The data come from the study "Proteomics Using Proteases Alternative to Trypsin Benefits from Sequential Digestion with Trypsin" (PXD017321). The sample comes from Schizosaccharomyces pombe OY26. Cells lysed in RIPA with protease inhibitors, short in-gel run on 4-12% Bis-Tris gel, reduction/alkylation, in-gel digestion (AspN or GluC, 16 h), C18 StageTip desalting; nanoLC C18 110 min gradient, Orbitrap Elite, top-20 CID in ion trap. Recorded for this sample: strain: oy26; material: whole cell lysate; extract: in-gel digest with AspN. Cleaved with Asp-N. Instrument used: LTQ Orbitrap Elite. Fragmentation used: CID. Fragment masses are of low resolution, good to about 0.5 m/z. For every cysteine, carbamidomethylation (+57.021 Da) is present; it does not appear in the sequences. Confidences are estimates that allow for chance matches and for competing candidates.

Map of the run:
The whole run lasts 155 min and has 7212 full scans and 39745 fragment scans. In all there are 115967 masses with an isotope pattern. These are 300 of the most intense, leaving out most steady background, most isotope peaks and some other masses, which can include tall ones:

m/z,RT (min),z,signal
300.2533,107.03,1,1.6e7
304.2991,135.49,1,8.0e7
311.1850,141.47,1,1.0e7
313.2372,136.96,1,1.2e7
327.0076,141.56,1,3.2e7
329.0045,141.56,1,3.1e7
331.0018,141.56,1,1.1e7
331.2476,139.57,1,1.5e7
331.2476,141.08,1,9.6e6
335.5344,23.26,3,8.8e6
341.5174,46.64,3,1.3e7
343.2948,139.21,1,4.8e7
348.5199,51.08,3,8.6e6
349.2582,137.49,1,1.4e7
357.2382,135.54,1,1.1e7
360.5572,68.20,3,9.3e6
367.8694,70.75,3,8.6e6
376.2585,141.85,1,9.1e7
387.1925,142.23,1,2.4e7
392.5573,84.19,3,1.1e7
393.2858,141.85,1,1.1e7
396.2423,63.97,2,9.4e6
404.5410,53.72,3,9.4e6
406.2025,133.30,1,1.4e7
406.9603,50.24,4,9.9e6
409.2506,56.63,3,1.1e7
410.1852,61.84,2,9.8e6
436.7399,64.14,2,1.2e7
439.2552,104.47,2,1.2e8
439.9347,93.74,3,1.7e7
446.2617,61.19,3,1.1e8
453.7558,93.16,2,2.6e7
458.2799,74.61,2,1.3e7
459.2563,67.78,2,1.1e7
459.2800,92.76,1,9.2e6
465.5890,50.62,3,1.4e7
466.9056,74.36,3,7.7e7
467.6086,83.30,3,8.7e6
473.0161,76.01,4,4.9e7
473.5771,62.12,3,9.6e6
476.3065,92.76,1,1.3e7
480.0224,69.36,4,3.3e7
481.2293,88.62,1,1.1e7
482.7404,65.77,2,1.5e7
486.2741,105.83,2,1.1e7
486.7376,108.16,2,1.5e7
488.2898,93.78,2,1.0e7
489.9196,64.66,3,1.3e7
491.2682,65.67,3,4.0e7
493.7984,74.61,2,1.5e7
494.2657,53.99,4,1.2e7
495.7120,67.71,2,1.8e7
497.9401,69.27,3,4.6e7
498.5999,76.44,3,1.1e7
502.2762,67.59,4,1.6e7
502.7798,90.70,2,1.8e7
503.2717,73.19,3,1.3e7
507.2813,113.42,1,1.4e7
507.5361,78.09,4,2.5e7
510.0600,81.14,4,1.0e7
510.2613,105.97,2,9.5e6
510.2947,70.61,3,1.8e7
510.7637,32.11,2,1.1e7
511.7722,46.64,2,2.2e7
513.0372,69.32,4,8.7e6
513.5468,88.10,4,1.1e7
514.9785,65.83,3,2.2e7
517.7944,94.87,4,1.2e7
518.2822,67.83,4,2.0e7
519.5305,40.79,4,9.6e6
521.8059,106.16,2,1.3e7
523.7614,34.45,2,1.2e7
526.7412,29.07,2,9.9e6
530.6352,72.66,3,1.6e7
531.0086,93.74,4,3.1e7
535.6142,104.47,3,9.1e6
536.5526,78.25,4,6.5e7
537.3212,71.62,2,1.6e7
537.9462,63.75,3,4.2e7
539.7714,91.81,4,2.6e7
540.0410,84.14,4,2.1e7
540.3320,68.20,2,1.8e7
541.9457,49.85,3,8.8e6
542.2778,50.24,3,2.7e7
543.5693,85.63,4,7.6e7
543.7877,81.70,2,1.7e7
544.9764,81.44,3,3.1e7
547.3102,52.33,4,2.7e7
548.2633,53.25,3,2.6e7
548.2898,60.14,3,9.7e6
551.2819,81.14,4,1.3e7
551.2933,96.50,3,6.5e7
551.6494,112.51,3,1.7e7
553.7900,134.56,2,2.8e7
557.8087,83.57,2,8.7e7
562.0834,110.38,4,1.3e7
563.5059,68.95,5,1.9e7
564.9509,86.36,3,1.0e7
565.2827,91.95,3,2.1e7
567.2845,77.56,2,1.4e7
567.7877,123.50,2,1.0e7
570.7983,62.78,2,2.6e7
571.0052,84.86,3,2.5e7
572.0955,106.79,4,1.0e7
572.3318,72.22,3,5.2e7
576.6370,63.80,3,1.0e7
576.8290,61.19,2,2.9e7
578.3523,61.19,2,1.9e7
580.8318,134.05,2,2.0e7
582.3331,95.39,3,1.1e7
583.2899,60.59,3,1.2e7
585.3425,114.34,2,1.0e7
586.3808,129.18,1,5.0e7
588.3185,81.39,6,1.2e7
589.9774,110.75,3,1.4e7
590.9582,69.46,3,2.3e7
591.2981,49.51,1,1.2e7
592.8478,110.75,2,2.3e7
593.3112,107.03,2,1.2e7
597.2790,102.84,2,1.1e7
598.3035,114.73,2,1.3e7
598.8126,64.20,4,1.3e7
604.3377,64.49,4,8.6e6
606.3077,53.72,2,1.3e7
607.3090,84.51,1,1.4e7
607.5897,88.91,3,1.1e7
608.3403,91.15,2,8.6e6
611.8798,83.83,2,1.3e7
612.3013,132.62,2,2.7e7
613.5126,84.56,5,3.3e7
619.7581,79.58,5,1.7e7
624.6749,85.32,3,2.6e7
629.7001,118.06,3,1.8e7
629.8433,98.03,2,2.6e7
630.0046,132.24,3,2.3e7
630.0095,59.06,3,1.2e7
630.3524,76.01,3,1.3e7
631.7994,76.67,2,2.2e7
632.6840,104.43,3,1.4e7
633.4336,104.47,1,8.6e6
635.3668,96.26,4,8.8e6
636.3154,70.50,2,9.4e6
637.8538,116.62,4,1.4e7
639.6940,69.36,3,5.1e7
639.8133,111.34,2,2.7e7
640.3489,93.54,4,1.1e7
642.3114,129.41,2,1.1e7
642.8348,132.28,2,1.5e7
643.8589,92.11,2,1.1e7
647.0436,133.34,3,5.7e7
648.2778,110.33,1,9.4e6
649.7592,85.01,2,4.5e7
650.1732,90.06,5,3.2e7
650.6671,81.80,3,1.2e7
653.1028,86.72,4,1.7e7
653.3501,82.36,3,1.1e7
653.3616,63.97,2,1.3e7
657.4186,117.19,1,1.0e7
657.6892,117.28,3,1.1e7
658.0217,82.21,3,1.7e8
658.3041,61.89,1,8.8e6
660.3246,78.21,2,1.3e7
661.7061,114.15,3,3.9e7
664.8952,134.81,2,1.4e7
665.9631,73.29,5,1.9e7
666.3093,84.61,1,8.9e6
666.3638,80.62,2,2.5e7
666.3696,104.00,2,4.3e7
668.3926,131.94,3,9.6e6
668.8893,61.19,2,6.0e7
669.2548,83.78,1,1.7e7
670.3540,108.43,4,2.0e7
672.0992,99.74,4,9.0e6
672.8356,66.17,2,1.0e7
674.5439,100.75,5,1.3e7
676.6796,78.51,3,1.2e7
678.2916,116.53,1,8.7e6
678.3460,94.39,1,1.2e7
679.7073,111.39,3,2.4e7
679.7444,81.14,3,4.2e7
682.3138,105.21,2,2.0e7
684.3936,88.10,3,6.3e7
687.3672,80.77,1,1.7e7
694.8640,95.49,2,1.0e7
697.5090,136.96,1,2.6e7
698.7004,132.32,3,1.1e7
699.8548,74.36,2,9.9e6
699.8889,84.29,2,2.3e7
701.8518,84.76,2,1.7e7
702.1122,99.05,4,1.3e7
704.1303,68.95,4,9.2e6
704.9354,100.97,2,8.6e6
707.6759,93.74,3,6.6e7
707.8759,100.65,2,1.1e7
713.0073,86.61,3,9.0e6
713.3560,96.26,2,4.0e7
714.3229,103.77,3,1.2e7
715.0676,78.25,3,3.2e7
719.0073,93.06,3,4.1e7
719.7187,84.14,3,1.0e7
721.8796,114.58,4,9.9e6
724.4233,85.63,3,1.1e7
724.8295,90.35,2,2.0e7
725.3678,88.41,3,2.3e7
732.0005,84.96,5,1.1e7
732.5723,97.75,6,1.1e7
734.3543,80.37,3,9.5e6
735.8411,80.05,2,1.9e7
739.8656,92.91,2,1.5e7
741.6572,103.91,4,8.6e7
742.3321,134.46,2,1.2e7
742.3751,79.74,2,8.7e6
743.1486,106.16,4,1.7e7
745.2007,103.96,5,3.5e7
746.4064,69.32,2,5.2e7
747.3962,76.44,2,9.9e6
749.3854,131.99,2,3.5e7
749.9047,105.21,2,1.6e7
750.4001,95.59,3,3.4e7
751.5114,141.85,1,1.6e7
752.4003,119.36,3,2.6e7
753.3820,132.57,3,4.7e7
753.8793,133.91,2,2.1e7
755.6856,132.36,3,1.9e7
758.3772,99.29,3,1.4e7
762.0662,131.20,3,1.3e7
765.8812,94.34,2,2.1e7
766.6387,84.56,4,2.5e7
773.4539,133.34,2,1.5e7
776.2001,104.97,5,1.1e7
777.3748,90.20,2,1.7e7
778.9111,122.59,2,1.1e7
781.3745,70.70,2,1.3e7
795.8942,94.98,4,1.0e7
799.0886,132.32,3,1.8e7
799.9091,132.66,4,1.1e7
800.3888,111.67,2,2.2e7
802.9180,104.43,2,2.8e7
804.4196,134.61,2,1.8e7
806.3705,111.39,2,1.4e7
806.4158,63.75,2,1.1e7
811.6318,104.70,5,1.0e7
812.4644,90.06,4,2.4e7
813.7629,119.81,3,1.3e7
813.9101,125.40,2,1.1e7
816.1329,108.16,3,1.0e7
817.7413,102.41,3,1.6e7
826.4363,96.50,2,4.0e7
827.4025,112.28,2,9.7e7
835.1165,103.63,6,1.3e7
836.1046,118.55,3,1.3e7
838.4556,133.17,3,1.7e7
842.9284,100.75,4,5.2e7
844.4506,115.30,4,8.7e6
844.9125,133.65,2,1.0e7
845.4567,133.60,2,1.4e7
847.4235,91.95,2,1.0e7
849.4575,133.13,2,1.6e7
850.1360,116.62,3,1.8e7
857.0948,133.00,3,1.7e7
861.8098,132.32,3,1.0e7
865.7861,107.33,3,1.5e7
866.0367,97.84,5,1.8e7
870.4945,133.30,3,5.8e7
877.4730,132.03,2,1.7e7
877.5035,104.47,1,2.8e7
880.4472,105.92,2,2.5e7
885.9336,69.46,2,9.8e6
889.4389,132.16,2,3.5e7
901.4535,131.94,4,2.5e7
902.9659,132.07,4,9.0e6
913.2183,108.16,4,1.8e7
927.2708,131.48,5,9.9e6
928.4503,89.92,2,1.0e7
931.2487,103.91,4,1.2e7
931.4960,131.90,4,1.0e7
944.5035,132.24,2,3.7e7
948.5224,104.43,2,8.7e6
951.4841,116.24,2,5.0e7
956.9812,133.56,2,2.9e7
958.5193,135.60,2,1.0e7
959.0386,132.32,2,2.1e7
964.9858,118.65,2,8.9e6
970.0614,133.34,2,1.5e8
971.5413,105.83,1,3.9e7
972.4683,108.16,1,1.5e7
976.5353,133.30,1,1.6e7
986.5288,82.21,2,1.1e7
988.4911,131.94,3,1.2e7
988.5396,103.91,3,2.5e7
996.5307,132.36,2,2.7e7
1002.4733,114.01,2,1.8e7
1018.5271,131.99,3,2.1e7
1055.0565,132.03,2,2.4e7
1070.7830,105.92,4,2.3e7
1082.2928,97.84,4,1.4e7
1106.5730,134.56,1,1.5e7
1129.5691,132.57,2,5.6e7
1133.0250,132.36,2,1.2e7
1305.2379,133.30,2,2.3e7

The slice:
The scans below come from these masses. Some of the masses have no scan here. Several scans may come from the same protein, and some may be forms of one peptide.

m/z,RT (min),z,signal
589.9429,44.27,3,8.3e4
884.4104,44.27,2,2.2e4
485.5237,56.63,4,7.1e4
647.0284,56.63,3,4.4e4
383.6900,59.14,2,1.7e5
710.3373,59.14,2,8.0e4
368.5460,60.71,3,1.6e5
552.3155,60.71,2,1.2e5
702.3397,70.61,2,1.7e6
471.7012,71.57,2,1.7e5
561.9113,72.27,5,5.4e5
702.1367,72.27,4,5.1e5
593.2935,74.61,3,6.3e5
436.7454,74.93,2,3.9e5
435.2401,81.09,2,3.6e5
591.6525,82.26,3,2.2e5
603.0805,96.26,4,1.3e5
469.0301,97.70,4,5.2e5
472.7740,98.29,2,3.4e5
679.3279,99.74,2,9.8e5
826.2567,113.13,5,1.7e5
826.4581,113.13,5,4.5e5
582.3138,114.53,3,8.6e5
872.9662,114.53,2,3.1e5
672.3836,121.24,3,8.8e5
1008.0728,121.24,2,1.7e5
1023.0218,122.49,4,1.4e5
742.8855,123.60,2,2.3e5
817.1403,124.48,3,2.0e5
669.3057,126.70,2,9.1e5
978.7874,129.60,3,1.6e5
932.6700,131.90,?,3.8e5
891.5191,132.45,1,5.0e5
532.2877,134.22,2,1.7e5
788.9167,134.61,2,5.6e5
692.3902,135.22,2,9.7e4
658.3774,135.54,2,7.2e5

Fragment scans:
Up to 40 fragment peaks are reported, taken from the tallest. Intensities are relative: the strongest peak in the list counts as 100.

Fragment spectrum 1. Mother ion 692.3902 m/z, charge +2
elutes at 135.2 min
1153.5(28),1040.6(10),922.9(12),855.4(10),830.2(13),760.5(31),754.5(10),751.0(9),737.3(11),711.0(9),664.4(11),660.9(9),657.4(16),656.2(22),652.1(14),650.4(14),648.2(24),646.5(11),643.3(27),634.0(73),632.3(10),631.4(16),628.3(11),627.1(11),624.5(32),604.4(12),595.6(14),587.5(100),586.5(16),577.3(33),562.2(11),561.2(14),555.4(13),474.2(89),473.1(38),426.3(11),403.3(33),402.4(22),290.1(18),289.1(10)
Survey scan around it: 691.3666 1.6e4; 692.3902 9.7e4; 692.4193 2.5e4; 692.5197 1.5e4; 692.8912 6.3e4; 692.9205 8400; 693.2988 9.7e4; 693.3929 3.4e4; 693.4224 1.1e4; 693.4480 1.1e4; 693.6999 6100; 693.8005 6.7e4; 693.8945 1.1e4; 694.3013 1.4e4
Ion assignments:
473.1  y4
760.5  y7
624.5  b6
1040.6  b10
1153.5  b11
Possible peptides:
* DPNALISTVELLV (confidence 0.90)

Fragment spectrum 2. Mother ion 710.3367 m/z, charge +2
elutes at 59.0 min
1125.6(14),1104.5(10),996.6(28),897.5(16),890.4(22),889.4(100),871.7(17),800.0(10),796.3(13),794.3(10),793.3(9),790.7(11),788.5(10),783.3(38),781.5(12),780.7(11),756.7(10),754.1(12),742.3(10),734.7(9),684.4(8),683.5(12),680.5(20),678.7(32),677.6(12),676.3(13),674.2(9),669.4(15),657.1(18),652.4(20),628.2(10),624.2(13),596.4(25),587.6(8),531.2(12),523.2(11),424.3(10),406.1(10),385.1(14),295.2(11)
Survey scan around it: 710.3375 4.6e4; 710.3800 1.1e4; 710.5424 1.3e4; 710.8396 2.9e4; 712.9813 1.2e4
Ion assignments:
295.2  y2
523.2  y4
624.2  y5
889.4  y8
1104.5  y10
596.4  y11^2
531.2  b5
796.3  b8
897.5  b9
996.6  b10
1125.6  b11
406.1  y3-H2O
385.1  b4-H2O
890.4  y8 M+1
Possible peptides:
* DISSKPPATVEM[+15.9949]E (confidence 0.99)

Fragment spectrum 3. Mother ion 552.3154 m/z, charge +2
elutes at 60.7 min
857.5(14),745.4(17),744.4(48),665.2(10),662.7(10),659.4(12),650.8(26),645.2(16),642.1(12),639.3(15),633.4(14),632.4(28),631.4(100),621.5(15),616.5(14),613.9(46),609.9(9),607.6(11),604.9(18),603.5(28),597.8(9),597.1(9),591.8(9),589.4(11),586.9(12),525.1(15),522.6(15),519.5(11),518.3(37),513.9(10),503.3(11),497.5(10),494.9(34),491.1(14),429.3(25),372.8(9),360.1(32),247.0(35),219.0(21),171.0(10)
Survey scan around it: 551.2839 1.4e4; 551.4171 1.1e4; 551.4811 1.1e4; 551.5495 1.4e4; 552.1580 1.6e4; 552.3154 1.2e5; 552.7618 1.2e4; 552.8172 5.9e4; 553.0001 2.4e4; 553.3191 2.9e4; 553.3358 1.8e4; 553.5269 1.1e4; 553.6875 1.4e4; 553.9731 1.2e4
Ion assignments:
518.3  y4
631.4  y5
744.4  y6
372.8  y6^2
857.5  y7
429.3  y7^2
494.9  y8^2
247.0  b2
360.1  b3
219.0  a2
632.4  y5 M+1
745.4  y6 M+1
Possible peptides:
* DMLILNRTK (confidence 0.99)

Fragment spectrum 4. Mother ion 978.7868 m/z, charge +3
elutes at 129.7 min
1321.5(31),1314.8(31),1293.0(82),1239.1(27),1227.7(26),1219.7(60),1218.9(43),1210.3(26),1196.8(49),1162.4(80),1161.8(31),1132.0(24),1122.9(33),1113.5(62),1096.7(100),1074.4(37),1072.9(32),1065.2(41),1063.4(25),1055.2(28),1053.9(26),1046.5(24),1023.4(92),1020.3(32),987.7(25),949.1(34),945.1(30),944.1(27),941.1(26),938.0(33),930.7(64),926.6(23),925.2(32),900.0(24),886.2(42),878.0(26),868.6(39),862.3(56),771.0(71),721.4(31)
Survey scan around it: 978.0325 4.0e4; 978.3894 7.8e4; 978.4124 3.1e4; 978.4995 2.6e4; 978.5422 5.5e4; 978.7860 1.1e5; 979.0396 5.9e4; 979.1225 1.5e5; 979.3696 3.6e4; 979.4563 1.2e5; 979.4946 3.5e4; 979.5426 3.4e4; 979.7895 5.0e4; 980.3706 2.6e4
Ion assignments:
1132.0  y21^2
721.4  b13^2
771.0  b14^2
930.7  b17^2
987.7  b18^2
1023.4  b19^2
1096.7  b20^2
1162.4  b21^2
1218.9  b22^2
1293.0  b23^2
862.3  b23^3
1321.5  b24^2
1210.3  y22^2 or b22-H2O^2
Possible peptides:
* DSLEARNSVFHNAVTFANAFMNFGTSS (confidence 0.90)

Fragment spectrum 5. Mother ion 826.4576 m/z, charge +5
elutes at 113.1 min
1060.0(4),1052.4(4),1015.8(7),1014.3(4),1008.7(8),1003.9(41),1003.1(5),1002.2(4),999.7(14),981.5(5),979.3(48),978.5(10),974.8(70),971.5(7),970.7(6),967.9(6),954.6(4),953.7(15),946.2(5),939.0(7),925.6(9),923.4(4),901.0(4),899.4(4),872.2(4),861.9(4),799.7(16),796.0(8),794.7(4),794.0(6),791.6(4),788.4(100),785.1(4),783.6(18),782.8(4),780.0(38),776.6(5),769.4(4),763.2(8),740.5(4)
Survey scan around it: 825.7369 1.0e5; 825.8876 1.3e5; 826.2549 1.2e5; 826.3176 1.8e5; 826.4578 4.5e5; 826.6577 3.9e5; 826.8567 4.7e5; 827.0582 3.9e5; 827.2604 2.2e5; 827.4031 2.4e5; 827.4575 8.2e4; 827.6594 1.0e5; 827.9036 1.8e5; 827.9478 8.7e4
Ion assignments:
979.3  y9
740.5  b6
Possible peptides:
* DRFHAIMVDNGLLRLNEAEIVRETLNKHLGIQLTVV selected as M+1 (confidence 0.55)
* none of these (confidence 0.45)

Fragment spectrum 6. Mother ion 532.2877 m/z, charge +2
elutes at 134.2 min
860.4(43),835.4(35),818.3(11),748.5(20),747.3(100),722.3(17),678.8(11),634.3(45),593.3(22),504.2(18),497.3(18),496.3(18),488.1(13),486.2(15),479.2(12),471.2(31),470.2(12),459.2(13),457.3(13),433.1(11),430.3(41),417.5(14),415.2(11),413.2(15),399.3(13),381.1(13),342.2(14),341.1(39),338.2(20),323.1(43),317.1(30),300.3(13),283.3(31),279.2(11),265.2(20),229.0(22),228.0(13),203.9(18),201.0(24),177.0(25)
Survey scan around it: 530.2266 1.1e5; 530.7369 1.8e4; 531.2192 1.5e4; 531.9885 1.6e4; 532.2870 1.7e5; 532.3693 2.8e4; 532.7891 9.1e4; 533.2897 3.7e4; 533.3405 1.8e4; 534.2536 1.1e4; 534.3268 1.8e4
Ion assignments:
203.9  y2
317.1  y3
430.3  y4
593.3  y5
722.3  y6
835.4  y7
229.0  b2
471.2  b4
634.3  b5
747.3  b6
860.4  b7
413.2  y4-NH3
818.3  y7-NH3
201.0  a2
Possible peptides:
* DIIEYILNA (confidence 0.99)

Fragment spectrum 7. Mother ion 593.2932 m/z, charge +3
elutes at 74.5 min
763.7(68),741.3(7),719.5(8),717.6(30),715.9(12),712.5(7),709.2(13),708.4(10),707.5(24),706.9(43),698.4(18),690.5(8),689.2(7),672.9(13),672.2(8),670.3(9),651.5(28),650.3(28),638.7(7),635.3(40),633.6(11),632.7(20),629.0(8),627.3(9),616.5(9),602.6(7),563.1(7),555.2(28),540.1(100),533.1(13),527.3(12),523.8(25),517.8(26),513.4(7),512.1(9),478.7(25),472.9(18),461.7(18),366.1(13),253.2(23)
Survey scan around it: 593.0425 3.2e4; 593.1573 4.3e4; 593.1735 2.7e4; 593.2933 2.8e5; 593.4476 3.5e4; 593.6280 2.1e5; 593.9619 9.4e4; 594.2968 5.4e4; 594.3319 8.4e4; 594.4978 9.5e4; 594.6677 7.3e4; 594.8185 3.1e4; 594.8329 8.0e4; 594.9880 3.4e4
Ion assignments:
461.7  y7^2
706.9  y11^2
763.7  y12^2
253.2  b2
366.1  b3
513.4  b4
689.2  b11^2
717.6  b12^2
533.1  b13^3
635.3  y5-H2O
Possible peptides:
* DHIFITEIRNHGYY (confidence 0.99)

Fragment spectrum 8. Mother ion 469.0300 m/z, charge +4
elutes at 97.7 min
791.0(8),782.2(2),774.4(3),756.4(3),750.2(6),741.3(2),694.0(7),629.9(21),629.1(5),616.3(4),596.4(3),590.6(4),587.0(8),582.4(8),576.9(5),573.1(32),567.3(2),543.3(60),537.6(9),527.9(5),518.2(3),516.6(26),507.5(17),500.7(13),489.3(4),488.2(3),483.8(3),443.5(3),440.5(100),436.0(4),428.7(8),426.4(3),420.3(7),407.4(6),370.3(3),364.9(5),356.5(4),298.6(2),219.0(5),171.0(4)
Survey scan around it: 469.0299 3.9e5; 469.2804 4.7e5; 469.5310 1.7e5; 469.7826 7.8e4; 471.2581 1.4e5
Ion assignments:
407.4  y3
516.6  y8^2
573.1  y9^2
629.9  y10^2
750.2  y12^2
500.7  y12^3
543.3  y13^3
587.0  y14^3
488.2  b4
616.3  b5
507.5  y8-H2O^2
219.0  a2
Possible peptides:
* DMKLKLIEPLRELFK (confidence 0.99)

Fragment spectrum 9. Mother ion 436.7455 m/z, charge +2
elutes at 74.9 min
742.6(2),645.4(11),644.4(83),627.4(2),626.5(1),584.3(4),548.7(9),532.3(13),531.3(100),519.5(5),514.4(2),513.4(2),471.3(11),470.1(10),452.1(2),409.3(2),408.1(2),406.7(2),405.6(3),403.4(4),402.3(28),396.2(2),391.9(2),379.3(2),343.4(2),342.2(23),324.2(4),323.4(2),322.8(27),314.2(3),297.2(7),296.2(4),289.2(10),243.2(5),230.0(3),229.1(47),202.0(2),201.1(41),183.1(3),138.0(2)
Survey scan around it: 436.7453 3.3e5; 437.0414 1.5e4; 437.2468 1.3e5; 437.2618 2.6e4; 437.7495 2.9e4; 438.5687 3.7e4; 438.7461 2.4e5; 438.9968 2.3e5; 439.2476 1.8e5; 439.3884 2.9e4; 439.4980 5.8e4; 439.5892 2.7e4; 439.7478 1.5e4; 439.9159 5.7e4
Ion assignments:
289.2  y2
402.3  y3
531.3  y4
644.4  y5
322.8  y5^2
229.1  b2
342.2  b3
471.3  b4
584.3  b5
513.4  y4-H2O
324.2  b3-H2O
201.1  a2
314.2  a3
403.4  y3 M+1
532.3  y4 M+1
645.4  y5 M+1
Possible peptides:
* DLIELNR (confidence 0.99)

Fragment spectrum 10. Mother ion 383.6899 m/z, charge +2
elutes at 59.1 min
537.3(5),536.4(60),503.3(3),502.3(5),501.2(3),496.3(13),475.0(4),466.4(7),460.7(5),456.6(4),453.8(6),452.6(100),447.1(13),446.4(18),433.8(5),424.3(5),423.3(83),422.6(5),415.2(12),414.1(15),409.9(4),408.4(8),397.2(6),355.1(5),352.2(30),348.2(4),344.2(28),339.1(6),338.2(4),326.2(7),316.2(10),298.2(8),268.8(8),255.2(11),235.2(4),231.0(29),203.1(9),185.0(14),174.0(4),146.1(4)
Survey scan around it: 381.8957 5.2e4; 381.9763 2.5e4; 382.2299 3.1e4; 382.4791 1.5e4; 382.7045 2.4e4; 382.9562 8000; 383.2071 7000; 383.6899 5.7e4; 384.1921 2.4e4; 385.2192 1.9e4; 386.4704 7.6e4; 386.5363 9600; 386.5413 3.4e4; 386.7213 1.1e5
Ion assignments:
255.2  y2
352.2  y3
423.3  y4
536.4  y5
268.8  y5^2
231.0  b2
344.2  b3
397.2  b4-H2O
203.1  a2
316.2  a3
424.3  y4 M+1
537.3  y5 M+1
Possible peptides:
* DDIAPHV (confidence 0.99)

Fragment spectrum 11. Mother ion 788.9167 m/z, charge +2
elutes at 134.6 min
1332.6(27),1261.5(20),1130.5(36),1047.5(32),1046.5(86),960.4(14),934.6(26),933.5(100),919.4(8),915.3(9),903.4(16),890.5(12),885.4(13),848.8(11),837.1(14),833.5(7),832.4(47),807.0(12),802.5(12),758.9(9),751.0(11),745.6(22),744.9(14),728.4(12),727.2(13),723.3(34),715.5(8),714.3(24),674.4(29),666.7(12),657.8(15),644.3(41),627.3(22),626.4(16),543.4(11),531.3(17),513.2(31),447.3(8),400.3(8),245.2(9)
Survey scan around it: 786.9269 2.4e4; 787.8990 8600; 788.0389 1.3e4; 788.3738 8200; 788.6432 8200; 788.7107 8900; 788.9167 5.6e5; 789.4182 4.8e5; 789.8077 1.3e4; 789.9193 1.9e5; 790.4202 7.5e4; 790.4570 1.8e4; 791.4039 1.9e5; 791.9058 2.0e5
Ion assignments:
245.2  y2
447.3  y4
674.4  y7
832.4  y9
933.5  y10
1046.5  y11
531.3  b5
644.3  b6
903.4  b9
960.4  b10
1130.5  b12
1261.5  b13
1332.6  b14
400.3  b4-H2O
513.2  b5-H2O
626.4  b6-H2O
627.3  b6-NH3
727.2  b7-H2O
885.4  b9-H2O
745.6  y8 or b7
833.5  y9 M+1
934.6  y10 M+1
1047.5  y11 M+1
Possible peptides:
* DNTSIITSAGGLMALL (confidence 0.99)

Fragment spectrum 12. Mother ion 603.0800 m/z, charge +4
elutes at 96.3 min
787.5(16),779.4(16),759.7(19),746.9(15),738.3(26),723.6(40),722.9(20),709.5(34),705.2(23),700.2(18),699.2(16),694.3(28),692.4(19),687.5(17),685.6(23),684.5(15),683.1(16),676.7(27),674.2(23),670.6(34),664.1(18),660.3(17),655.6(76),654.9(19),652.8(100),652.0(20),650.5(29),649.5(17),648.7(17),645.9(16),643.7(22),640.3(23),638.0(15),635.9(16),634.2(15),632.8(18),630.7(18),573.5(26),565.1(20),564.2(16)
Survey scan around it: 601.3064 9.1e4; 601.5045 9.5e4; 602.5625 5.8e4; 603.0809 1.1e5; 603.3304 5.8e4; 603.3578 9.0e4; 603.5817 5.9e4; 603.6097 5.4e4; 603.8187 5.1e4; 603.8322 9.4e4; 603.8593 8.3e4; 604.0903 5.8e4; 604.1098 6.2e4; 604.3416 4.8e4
Ion assignments:
652.0  y13^2
709.5  y14^2
787.5  y16^2
692.4  b7
779.4  b8
Possible peptides:
* DHVIGAVSGGVDSTVASKVLKEAIG (confidence 0.90)

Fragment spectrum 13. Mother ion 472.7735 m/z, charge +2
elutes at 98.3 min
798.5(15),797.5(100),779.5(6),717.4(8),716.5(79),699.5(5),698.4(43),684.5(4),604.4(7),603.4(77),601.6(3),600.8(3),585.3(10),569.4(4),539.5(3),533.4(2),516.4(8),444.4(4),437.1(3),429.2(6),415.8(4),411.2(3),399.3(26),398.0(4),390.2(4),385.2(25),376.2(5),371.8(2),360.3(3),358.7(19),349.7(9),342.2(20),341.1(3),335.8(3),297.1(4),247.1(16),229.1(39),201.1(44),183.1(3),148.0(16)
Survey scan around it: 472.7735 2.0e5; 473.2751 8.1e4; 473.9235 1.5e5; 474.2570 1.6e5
Ion assignments:
148.0  y1
247.1  y2
360.3  y3
516.4  y4
603.4  y5
716.5  y6
358.7  y6^2
229.1  b2
342.2  b3
429.2  b4
585.3  b5
698.4  b6
797.5  b7
399.3  b7^2
411.2  b4-H2O
779.5  b7-H2O
201.1  a2
349.7  b6^2 or y6-H2O^2
604.4  y5 M+1
717.4  y6 M+1
798.5  b7 M+1
Possible peptides:
* DLLSRLVE (confidence 0.99)

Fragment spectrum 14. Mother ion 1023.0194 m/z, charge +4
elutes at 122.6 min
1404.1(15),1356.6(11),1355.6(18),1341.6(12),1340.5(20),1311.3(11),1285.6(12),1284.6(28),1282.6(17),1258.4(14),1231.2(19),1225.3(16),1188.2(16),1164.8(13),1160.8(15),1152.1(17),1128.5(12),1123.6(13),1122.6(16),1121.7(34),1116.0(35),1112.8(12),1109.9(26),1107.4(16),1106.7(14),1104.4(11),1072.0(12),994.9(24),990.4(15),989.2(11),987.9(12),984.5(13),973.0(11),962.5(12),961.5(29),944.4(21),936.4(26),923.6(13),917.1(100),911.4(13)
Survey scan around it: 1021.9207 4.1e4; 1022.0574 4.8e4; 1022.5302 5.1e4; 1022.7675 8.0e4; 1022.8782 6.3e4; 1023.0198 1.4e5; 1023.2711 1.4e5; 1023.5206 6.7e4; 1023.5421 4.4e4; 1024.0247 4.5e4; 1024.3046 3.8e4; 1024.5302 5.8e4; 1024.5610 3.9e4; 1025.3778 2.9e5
Ion assignments: no assignments
Possible peptides: none found

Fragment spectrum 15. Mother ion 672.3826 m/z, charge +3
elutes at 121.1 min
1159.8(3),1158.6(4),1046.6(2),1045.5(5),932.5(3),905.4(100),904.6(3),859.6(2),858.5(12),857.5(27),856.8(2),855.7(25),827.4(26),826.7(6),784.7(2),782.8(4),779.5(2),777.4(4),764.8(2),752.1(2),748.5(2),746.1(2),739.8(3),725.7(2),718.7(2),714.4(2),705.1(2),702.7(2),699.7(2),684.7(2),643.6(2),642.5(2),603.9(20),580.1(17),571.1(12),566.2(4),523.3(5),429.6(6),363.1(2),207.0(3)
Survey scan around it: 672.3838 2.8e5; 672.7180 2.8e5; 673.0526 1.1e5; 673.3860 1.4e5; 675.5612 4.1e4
Ion assignments:
207.0  y2
363.1  y4
857.5  y9
932.5  b9
1045.5  b10
523.3  b10^2
1158.6  b11
580.1  b11^2
827.4  b16^2
855.7  b17^2
905.4  b18^2
603.9  b18^3
858.5  y9 M+1
1046.6  b10 M+1
1159.8  b11 M+1
Possible peptides:
* DKISQAFAALLPVKAVGVMG (confidence 0.90)

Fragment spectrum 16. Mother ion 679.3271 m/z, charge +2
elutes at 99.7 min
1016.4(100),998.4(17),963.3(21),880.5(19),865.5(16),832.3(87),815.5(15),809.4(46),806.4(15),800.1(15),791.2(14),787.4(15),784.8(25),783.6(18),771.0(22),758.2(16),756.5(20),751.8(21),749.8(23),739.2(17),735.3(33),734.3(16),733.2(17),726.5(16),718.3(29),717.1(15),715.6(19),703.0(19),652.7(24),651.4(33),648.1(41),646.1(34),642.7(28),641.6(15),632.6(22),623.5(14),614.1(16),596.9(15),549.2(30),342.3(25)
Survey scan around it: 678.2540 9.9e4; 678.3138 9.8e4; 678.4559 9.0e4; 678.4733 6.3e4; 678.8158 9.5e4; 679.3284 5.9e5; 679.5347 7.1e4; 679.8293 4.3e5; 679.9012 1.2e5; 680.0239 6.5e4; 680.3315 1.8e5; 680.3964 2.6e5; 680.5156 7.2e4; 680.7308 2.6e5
Ion assignments:
549.2  y5
648.1  y6
735.3  y7
832.3  y8
1016.4  y10
342.3  b3
809.4  b8
880.5  b9
718.3  y7-NH3
998.4  y10-H2O
791.2  b8-H2O
Possible peptides:
* DLLPSPSVANSEE (confidence 0.99)

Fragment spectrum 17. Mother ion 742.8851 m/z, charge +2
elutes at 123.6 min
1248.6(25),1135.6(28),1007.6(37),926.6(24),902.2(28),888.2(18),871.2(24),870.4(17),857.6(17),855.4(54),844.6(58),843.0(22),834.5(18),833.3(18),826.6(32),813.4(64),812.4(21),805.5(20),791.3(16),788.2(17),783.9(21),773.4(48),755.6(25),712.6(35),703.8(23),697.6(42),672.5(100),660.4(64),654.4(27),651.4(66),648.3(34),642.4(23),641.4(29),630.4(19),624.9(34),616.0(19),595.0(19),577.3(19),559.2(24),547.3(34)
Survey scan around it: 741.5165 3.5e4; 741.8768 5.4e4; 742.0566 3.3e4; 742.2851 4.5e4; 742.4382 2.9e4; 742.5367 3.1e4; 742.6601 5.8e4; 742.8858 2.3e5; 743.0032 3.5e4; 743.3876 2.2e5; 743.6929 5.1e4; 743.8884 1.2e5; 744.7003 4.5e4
Ion assignments:
641.4  y5
712.6  y6
813.4  y7
926.6  y8
559.2  b5
672.5  b6
773.4  b7
844.6  b8
1007.6  b9
1135.6  b10
1248.6  b11
624.9  b11^2
660.4  b12^2
654.4  b6-H2O
755.6  b7-H2O
Possible peptides:
* DDKSLLTAYQLAF (confidence 0.99)

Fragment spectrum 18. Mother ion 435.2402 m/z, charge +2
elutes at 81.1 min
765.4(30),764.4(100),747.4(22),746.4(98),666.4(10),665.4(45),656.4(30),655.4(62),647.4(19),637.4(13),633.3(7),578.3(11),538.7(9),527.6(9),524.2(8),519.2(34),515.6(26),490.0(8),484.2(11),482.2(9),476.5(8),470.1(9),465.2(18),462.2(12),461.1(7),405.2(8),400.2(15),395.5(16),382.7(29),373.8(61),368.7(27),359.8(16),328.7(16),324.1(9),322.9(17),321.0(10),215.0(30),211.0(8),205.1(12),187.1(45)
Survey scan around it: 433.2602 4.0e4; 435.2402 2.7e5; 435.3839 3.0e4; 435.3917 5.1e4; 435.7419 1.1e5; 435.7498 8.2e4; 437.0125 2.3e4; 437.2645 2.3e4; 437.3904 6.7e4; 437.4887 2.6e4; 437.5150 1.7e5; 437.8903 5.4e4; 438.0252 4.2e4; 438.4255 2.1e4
Ion assignments:
205.1  y2
405.2  y4
655.4  y6
215.0  b2
465.2  b4
578.3  b5
665.4  b6
764.4  b7
524.2  y5-H2O
647.4  b6-H2O
746.4  b7-H2O
187.1  a2
637.4  y6-H2O or a6
656.4  y6 M+1
666.4  b6 M+1
747.4  b7-H2O M+1
765.4  b7 M+1
Possible peptides:
* DVLHISVS (confidence 0.99)

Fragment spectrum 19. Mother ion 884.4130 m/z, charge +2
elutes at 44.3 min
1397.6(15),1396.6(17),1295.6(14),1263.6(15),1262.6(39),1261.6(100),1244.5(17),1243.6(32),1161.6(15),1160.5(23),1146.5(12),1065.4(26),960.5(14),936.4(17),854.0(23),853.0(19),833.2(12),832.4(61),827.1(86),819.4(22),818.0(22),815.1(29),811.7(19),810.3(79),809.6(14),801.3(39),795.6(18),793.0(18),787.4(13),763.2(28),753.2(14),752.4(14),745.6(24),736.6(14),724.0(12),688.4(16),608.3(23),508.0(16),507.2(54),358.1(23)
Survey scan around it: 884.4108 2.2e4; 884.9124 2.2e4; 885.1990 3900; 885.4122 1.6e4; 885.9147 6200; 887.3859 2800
Ion assignments:
507.2  y4
608.3  y5
936.4  y8
1065.4  y9
1295.6  y11
1396.6  y12
763.2  y13^2
827.1  y14^2
832.4  b7
960.5  b8
1160.5  b10
1261.6  b11
810.3  b14^2
818.0  y14-H2O^2
1243.6  b11-H2O
508.0  y4 M+1
1161.6  b10 M+1
1262.6  b11 M+1
1397.6  y12 M+1
Possible peptides:
* DKKTTEEKEATPMEM (confidence 0.99)

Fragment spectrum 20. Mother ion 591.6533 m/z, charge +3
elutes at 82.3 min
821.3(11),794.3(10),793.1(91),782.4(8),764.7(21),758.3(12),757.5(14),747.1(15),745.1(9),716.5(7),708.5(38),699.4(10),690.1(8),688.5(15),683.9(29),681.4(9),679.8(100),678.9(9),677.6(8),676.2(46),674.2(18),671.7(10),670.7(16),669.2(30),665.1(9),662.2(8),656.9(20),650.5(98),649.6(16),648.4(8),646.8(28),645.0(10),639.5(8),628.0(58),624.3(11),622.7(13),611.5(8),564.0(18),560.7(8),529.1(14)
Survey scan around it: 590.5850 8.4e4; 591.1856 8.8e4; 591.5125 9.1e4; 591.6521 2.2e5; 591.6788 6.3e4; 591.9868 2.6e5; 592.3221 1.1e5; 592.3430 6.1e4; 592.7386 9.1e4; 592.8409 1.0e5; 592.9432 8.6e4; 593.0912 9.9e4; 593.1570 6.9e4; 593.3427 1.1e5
Ion assignments:
764.7  b15^2
793.1  b16^2
Possible peptides:
* DAAMTRLGATRVGNLGLG (confidence 0.75)
* none of these (confidence 0.25)

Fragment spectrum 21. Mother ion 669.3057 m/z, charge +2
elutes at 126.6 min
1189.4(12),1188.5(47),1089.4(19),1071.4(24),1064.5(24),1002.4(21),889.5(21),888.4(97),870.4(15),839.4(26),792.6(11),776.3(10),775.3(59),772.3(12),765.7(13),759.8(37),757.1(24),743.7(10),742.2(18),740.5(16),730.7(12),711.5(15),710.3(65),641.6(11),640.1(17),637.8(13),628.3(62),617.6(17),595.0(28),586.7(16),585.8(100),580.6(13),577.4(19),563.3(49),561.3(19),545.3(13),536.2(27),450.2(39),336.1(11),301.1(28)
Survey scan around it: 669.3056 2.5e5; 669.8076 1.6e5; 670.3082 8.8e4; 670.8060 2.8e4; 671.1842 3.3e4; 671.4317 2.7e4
Ion assignments:
336.1  y3
450.2  y4
563.3  y5
710.3  y6
839.4  y7
1064.5  y9
628.3  b6
775.3  b7
888.4  b8
1002.4  b9
1089.4  b10
1188.5  b11
545.3  y5-H2O
870.4  b8-H2O
1071.4  b10-H2O
711.5  y6 M+1
776.3  b7 M+1
889.5  b8 M+1
1189.4  b11 M+1
Possible peptides:
* DSAPQEFLNSVM (confidence 0.99)

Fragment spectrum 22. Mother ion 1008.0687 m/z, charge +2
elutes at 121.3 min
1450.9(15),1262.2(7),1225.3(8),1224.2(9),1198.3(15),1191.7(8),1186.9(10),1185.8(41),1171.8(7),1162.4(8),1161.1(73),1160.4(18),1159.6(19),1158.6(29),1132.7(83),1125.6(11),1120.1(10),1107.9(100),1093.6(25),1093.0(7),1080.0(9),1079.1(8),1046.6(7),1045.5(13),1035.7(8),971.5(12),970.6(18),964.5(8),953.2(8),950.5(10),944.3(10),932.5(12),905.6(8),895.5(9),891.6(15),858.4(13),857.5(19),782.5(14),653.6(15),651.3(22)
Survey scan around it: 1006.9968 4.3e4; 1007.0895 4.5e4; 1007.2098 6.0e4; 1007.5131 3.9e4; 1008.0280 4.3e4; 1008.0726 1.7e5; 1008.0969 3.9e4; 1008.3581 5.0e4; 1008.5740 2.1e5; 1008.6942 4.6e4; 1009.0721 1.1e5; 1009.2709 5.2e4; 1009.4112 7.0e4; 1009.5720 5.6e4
The same neutral mass as scan 15, in a different charge state and at about the same time. Recurring here: that scan's b9, b10, b11 and y9.
Ion assignments:
857.5  y9
970.6  y10
950.5  y19^2
932.5  b9
1045.5  b10
1158.6  b11
858.4  y9 M+1
971.5  y10 M+1
1046.6  b10 M+1
1159.6  b11 M+1
Possible peptides:
* DKISQAFAALLPVKAVGVMG (confidence 0.90)

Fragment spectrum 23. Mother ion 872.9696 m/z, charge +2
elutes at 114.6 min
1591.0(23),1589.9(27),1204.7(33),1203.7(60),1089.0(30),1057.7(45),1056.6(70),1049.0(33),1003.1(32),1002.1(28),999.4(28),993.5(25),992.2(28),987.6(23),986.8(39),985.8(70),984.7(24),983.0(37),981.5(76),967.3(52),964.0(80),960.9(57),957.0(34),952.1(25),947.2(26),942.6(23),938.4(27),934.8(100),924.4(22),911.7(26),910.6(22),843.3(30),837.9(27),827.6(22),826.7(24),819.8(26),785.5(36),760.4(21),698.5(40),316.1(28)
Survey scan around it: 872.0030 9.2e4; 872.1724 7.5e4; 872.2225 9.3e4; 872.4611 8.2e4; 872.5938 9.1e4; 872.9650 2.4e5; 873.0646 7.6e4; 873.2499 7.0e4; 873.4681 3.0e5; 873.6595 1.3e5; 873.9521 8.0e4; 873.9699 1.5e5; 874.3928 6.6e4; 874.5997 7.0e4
Ion assignments:
698.5  y6
785.5  y7
985.8  y9
1056.6  y10
1203.7  y11
316.1  b3
760.4  b7
1589.9  b15
942.6  b9-H2O
986.8  y9 M+1
1057.7  y10 M+1
1204.7  y11 M+1
1591.0  b15 M+1
Possible peptides:
* DEALLFALSSGPKFLH (confidence 0.90)

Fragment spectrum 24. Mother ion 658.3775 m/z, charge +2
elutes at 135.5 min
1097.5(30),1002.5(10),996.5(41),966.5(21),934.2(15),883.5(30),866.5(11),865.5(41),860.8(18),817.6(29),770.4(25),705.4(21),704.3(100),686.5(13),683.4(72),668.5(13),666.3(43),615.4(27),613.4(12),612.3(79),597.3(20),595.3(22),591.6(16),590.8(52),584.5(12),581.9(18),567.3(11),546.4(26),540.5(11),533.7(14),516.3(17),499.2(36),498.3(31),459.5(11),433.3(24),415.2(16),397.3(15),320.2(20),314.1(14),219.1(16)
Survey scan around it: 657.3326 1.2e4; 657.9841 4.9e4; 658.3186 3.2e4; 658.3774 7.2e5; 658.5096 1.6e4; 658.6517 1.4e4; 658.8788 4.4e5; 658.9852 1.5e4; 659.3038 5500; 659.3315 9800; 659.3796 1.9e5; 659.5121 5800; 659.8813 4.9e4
Ion assignments:
219.1  y2
320.2  y3
433.3  y4
546.4  y5
704.3  y7
817.6  y8
1002.5  y10
314.1  b3
499.2  b5
612.3  b6
683.4  b7
770.4  b8
883.5  b9
996.5  b10
1097.5  b11
415.2  y4-H2O
615.4  y6-H2O
595.3  b6-NH3
666.3  b7-NH3
865.5  b9-H2O
613.4  b6 M+1
705.4  y7 M+1
Possible peptides:
* DVVNALASILTTV (confidence 0.99)

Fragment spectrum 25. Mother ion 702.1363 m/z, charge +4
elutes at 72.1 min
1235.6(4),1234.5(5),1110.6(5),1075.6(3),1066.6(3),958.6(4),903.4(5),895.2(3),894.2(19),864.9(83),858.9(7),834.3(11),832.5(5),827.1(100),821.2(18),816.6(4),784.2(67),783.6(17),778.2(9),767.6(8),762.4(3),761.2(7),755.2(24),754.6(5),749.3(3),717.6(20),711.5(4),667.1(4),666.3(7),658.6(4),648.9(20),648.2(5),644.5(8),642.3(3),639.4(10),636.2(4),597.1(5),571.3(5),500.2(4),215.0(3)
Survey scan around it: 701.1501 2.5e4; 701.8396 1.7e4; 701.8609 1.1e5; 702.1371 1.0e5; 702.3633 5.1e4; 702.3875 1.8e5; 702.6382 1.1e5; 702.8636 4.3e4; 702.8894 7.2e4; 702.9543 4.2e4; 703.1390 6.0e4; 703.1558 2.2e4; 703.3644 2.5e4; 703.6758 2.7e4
Ion assignments:
1075.6  y10
894.2  y17^2
755.2  y21^3
784.2  y22^3
827.1  y23^3
864.9  y24^3
215.0  b2
1110.6  b20^2
639.4  b6-H2O or y18^3
778.2  y22-H2O^3 or y22-NH3^3
821.2  y23-H2O^3 or y23-NH3^3
Possible peptides:
* DVIESISFKGPSQTIKTHHNVGGLLK (confidence 0.90)

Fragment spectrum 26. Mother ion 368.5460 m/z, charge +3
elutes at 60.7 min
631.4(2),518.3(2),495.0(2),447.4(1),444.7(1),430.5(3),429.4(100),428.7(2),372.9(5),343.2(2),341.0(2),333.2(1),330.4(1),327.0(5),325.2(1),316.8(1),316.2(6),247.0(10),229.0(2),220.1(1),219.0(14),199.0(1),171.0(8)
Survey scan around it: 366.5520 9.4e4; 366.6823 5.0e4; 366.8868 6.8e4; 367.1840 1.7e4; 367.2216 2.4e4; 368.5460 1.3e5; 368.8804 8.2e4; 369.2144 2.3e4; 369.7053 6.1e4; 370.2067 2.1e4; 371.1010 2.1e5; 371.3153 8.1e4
The same neutral mass as scan 3, at another charge and at about the same time. Recurring here: scan 3's b2, y4, y6^2, y7^2 and y8^2.
Ion assignments:
518.3  y4
316.2  y5^2
372.9  y6^2
429.4  y7^2
495.0  y8^2
247.0  b2
219.0  a2
Possible peptides:
* DMLILNRTK (confidence 0.99)

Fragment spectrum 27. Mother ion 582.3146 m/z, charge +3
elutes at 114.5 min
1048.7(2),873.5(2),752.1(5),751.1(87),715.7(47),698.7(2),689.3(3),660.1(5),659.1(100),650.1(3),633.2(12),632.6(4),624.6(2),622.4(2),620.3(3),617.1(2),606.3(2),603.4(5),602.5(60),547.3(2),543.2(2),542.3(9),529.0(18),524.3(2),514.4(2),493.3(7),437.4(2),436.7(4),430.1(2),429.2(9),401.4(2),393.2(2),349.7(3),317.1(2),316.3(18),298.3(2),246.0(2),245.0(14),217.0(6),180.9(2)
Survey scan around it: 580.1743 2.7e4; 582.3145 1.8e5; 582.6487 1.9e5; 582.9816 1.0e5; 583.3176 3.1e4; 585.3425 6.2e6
Ion assignments:
349.7  y6^2
436.7  y8^2
493.3  y9^2
529.0  y10^2
602.5  y11^2
659.1  y12^2
715.7  y13^2
751.1  y14^2
245.0  b2
316.3  b3
429.2  b4
542.3  b5
689.3  b6
873.5  b8
217.0  a2
430.1  b4 M+1
543.2  b5 M+1
Possible peptides:
* DEALLFALSSGPKFLH (confidence 0.99)

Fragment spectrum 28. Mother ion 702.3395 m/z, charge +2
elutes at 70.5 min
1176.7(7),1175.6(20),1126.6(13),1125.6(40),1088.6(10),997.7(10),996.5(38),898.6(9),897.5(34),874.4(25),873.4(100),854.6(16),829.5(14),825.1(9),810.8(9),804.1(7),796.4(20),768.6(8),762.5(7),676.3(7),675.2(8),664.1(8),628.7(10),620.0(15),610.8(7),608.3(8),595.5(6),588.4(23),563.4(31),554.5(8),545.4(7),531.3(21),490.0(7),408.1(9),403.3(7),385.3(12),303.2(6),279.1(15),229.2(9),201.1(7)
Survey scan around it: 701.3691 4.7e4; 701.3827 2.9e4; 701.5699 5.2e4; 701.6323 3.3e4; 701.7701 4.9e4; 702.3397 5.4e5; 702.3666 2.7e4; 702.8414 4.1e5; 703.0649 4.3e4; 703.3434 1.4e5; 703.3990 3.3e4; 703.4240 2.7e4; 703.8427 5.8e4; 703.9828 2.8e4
Against scan 2, the neutral mass is about 15.99 Da lighter. Shared peaks include scan 2's b5, b8, b9, b10 and b11. Moved by the same mass, divided by the ion's charge: scan 2's y2 to 279.1, y5 to 608.3, y8 to 873.4, y10 to 1088.6, y11^2 to 588.4.
Ion assignments:
279.1  y2
408.1  y3
608.3  y5
873.4  y8
1088.6  y10
1175.6  y11
588.4  y11^2
229.2  b2
403.3  b4
531.3  b5
796.4  b8
897.5  b9
996.5  b10
1125.6  b11
563.4  b11^2
628.7  b12^2
385.3  b4-H2O
201.1  a2
768.6  a8
874.4  y8 M+1
898.6  b9 M+1
997.7  b10 M+1
1126.6  b11 M+1
1176.7  y11 M+1
Possible peptides:
* DISSKPPATVEME (confidence 0.99)

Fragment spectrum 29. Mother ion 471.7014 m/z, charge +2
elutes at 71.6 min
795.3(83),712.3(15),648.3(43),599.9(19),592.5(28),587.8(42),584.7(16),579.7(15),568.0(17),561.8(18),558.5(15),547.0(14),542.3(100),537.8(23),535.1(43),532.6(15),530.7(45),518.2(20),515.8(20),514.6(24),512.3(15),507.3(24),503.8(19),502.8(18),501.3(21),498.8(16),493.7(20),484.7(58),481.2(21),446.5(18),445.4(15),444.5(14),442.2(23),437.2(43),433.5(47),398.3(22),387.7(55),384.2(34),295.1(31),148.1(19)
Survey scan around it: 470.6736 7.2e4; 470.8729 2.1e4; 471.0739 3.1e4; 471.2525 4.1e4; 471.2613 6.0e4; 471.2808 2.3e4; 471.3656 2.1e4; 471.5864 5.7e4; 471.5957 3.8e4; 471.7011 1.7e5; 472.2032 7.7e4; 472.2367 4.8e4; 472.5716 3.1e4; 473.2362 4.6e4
Ion assignments:
148.1  y1
295.1  y2
442.2  y3
712.3  y5
501.3  b4
648.3  b5
795.3  b6
398.3  b6^2
Possible peptides:
* DDNRFFE (confidence 0.98)

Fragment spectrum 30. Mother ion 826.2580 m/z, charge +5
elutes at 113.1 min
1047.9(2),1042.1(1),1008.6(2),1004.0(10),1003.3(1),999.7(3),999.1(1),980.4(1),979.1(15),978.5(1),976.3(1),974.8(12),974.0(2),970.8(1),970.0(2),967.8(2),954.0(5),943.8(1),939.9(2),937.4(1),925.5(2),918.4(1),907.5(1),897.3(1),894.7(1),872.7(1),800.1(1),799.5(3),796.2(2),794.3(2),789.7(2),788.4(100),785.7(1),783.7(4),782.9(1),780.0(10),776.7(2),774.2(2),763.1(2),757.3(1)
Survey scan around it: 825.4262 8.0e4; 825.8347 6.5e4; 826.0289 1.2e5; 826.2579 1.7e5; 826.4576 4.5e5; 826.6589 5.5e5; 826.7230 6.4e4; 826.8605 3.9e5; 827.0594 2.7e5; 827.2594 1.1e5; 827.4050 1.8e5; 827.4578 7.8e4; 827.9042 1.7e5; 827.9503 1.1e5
Ion assignments: no assignments
Possible peptides:
* DRFHAIMVDNGLLRLNEAEIVRETLNKHLGIQLTVV (confidence 0.60)
* none of these (confidence 0.40)

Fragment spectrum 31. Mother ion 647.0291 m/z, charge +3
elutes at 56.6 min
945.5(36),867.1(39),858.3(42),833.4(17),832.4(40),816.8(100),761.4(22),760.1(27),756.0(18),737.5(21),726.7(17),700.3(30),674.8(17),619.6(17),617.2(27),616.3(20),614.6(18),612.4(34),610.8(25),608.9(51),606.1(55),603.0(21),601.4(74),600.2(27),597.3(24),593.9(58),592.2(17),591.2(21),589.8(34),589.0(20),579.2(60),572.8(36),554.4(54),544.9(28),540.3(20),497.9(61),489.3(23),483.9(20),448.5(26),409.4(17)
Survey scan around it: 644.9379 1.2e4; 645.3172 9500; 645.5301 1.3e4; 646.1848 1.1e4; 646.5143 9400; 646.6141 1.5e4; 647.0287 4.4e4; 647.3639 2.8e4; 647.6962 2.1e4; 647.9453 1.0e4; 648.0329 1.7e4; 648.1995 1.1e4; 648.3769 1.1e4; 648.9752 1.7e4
Ion assignments:
761.4  y7
832.4  y8
945.5  y9
608.9  y16^3
497.9  b8^2
554.4  b9^2
589.8  b10^2
760.1  b13^2
816.8  b14^2
867.1  b15^2
833.4  y8 M+1
Possible peptides:
* DKRTHEQVIALRAITTS (confidence 0.90)

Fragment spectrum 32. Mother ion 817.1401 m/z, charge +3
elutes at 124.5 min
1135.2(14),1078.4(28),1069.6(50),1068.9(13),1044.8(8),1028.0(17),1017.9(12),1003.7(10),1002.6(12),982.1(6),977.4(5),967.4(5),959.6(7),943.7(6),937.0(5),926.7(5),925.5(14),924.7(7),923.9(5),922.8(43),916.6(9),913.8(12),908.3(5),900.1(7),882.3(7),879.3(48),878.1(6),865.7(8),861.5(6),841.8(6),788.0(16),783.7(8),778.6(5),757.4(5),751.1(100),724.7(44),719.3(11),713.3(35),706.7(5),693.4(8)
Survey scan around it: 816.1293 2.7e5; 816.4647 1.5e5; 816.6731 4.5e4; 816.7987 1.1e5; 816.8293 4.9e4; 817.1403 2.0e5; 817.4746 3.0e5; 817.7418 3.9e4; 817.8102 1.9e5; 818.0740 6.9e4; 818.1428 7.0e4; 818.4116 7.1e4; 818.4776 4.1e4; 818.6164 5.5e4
Ion assignments:
693.4  y6
1002.6  y9
724.7  b13^2
879.3  b16^2
922.8  b17^2
1028.0  b19^2
1078.4  b20^2
719.3  b20^3
913.8  b17-H2O^2
Possible peptides:
* DITIHPTLSRSLIPVISPITIY (confidence 0.90)

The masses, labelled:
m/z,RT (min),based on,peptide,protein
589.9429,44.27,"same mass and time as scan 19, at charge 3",DKKTTEEKEATPMEM,rpn2
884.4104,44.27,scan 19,DKKTTEEKEATPMEM,rpn2
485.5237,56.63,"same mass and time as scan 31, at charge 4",DKRTHEQVIALRAITTS,gua2
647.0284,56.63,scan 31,DKRTHEQVIALRAITTS,gua2
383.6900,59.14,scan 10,DDIAPHV,gua2
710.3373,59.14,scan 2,DISSKPPATVEM[+15.9949]E,gua2
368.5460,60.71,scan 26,DMLILNRTK,rpn2
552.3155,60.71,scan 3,DMLILNRTK,rpn2
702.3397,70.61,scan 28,DISSKPPATVEME,gua2
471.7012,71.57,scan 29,DDNRFFE,ccr1
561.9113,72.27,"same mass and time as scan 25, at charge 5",DVIESISFKGPSQTIKTHHNVGGLLK,gua2
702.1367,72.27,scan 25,DVIESISFKGPSQTIKTHHNVGGLLK,gua2
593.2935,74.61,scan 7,DHIFITEIRNHGYY,gua2
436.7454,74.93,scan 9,DLIELNR,rpn2
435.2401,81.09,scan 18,DVLHISVS,rpn2
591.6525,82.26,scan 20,DAAMTRLGATRVGNLGLG (uncertain),"ccr1, if the peptide is right"
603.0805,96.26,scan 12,DHVIGAVSGGVDSTVASKVLKEAIG,gua2
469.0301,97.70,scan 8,DMKLKLIEPLRELFK,gua2
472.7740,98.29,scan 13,DLLSRLVE,rpn2
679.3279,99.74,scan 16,DLLPSPSVANSEE,rpn2
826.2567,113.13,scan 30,DRFHAIMVDNGLLRLNEAEIVRETLNKHLGIQLTVV (uncertain),"gua2, if the peptide is right"
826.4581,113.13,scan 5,DRFHAIMVDNGLLRLNEAEIVRETLNKHLGIQLTVV selected as M+1 (uncertain),"gua2, if the peptide is right"
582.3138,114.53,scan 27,DEALLFALSSGPKFLH,rpn2
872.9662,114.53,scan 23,DEALLFALSSGPKFLH,rpn2
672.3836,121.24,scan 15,DKISQAFAALLPVKAVGVMG,gua2
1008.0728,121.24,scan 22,DKISQAFAALLPVKAVGVMG,gua2
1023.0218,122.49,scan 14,unlabelled,-
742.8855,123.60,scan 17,DDKSLLTAYQLAF,rpn2
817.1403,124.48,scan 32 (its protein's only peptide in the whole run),DITIHPTLSRSLIPVISPITIY,bun62 (rests on one peptide)
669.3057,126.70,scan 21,DSAPQEFLNSVM,rpn2
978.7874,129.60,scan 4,DSLEARNSVFHNAVTFANAFMNFGTSS,rpn2
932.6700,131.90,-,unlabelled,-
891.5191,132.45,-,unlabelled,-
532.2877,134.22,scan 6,DIIEYILNA,rpn2
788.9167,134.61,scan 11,DNTSIITSAGGLMALL,rpn2
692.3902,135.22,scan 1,DPNALISTVELLV,rpn2
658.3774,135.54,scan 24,DVVNALASILTTV,ccr1

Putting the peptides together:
- Scans 1, 3, 4, 6, 9, 11, 13, 16, 17, 18, 19, 21, 23, 26 and 27: 13 peptides of 26S proteasome regulatory subunit rpn2 (rpn2, O74762). These scans cover residues 7-22, 85-100, 169-177, 248-260, 264-288, 329-364, 584-591, 612-624, 653-660, 846-860 and 929-935 of its 965 residues.
- Scans 2, 7, 8, 10, 12, 15, 22, 25, 28 and 31: 8 peptides of GMP synthase [glutamine-hydrolyzing] (gua2, Q9P772). These scans cover residues 75-81, 237-261, 354-394, 441-491 and 527-539 of its 539 residues. Scans 5 and 30 may belong here too.
- Scans 24 and 29: 2 peptides of NADPH--cytochrome P450 reductase (ccr1, P36587). These scans cover residues 644-656 and 669-675 of its 678 residues. Scan 20 may belong here too.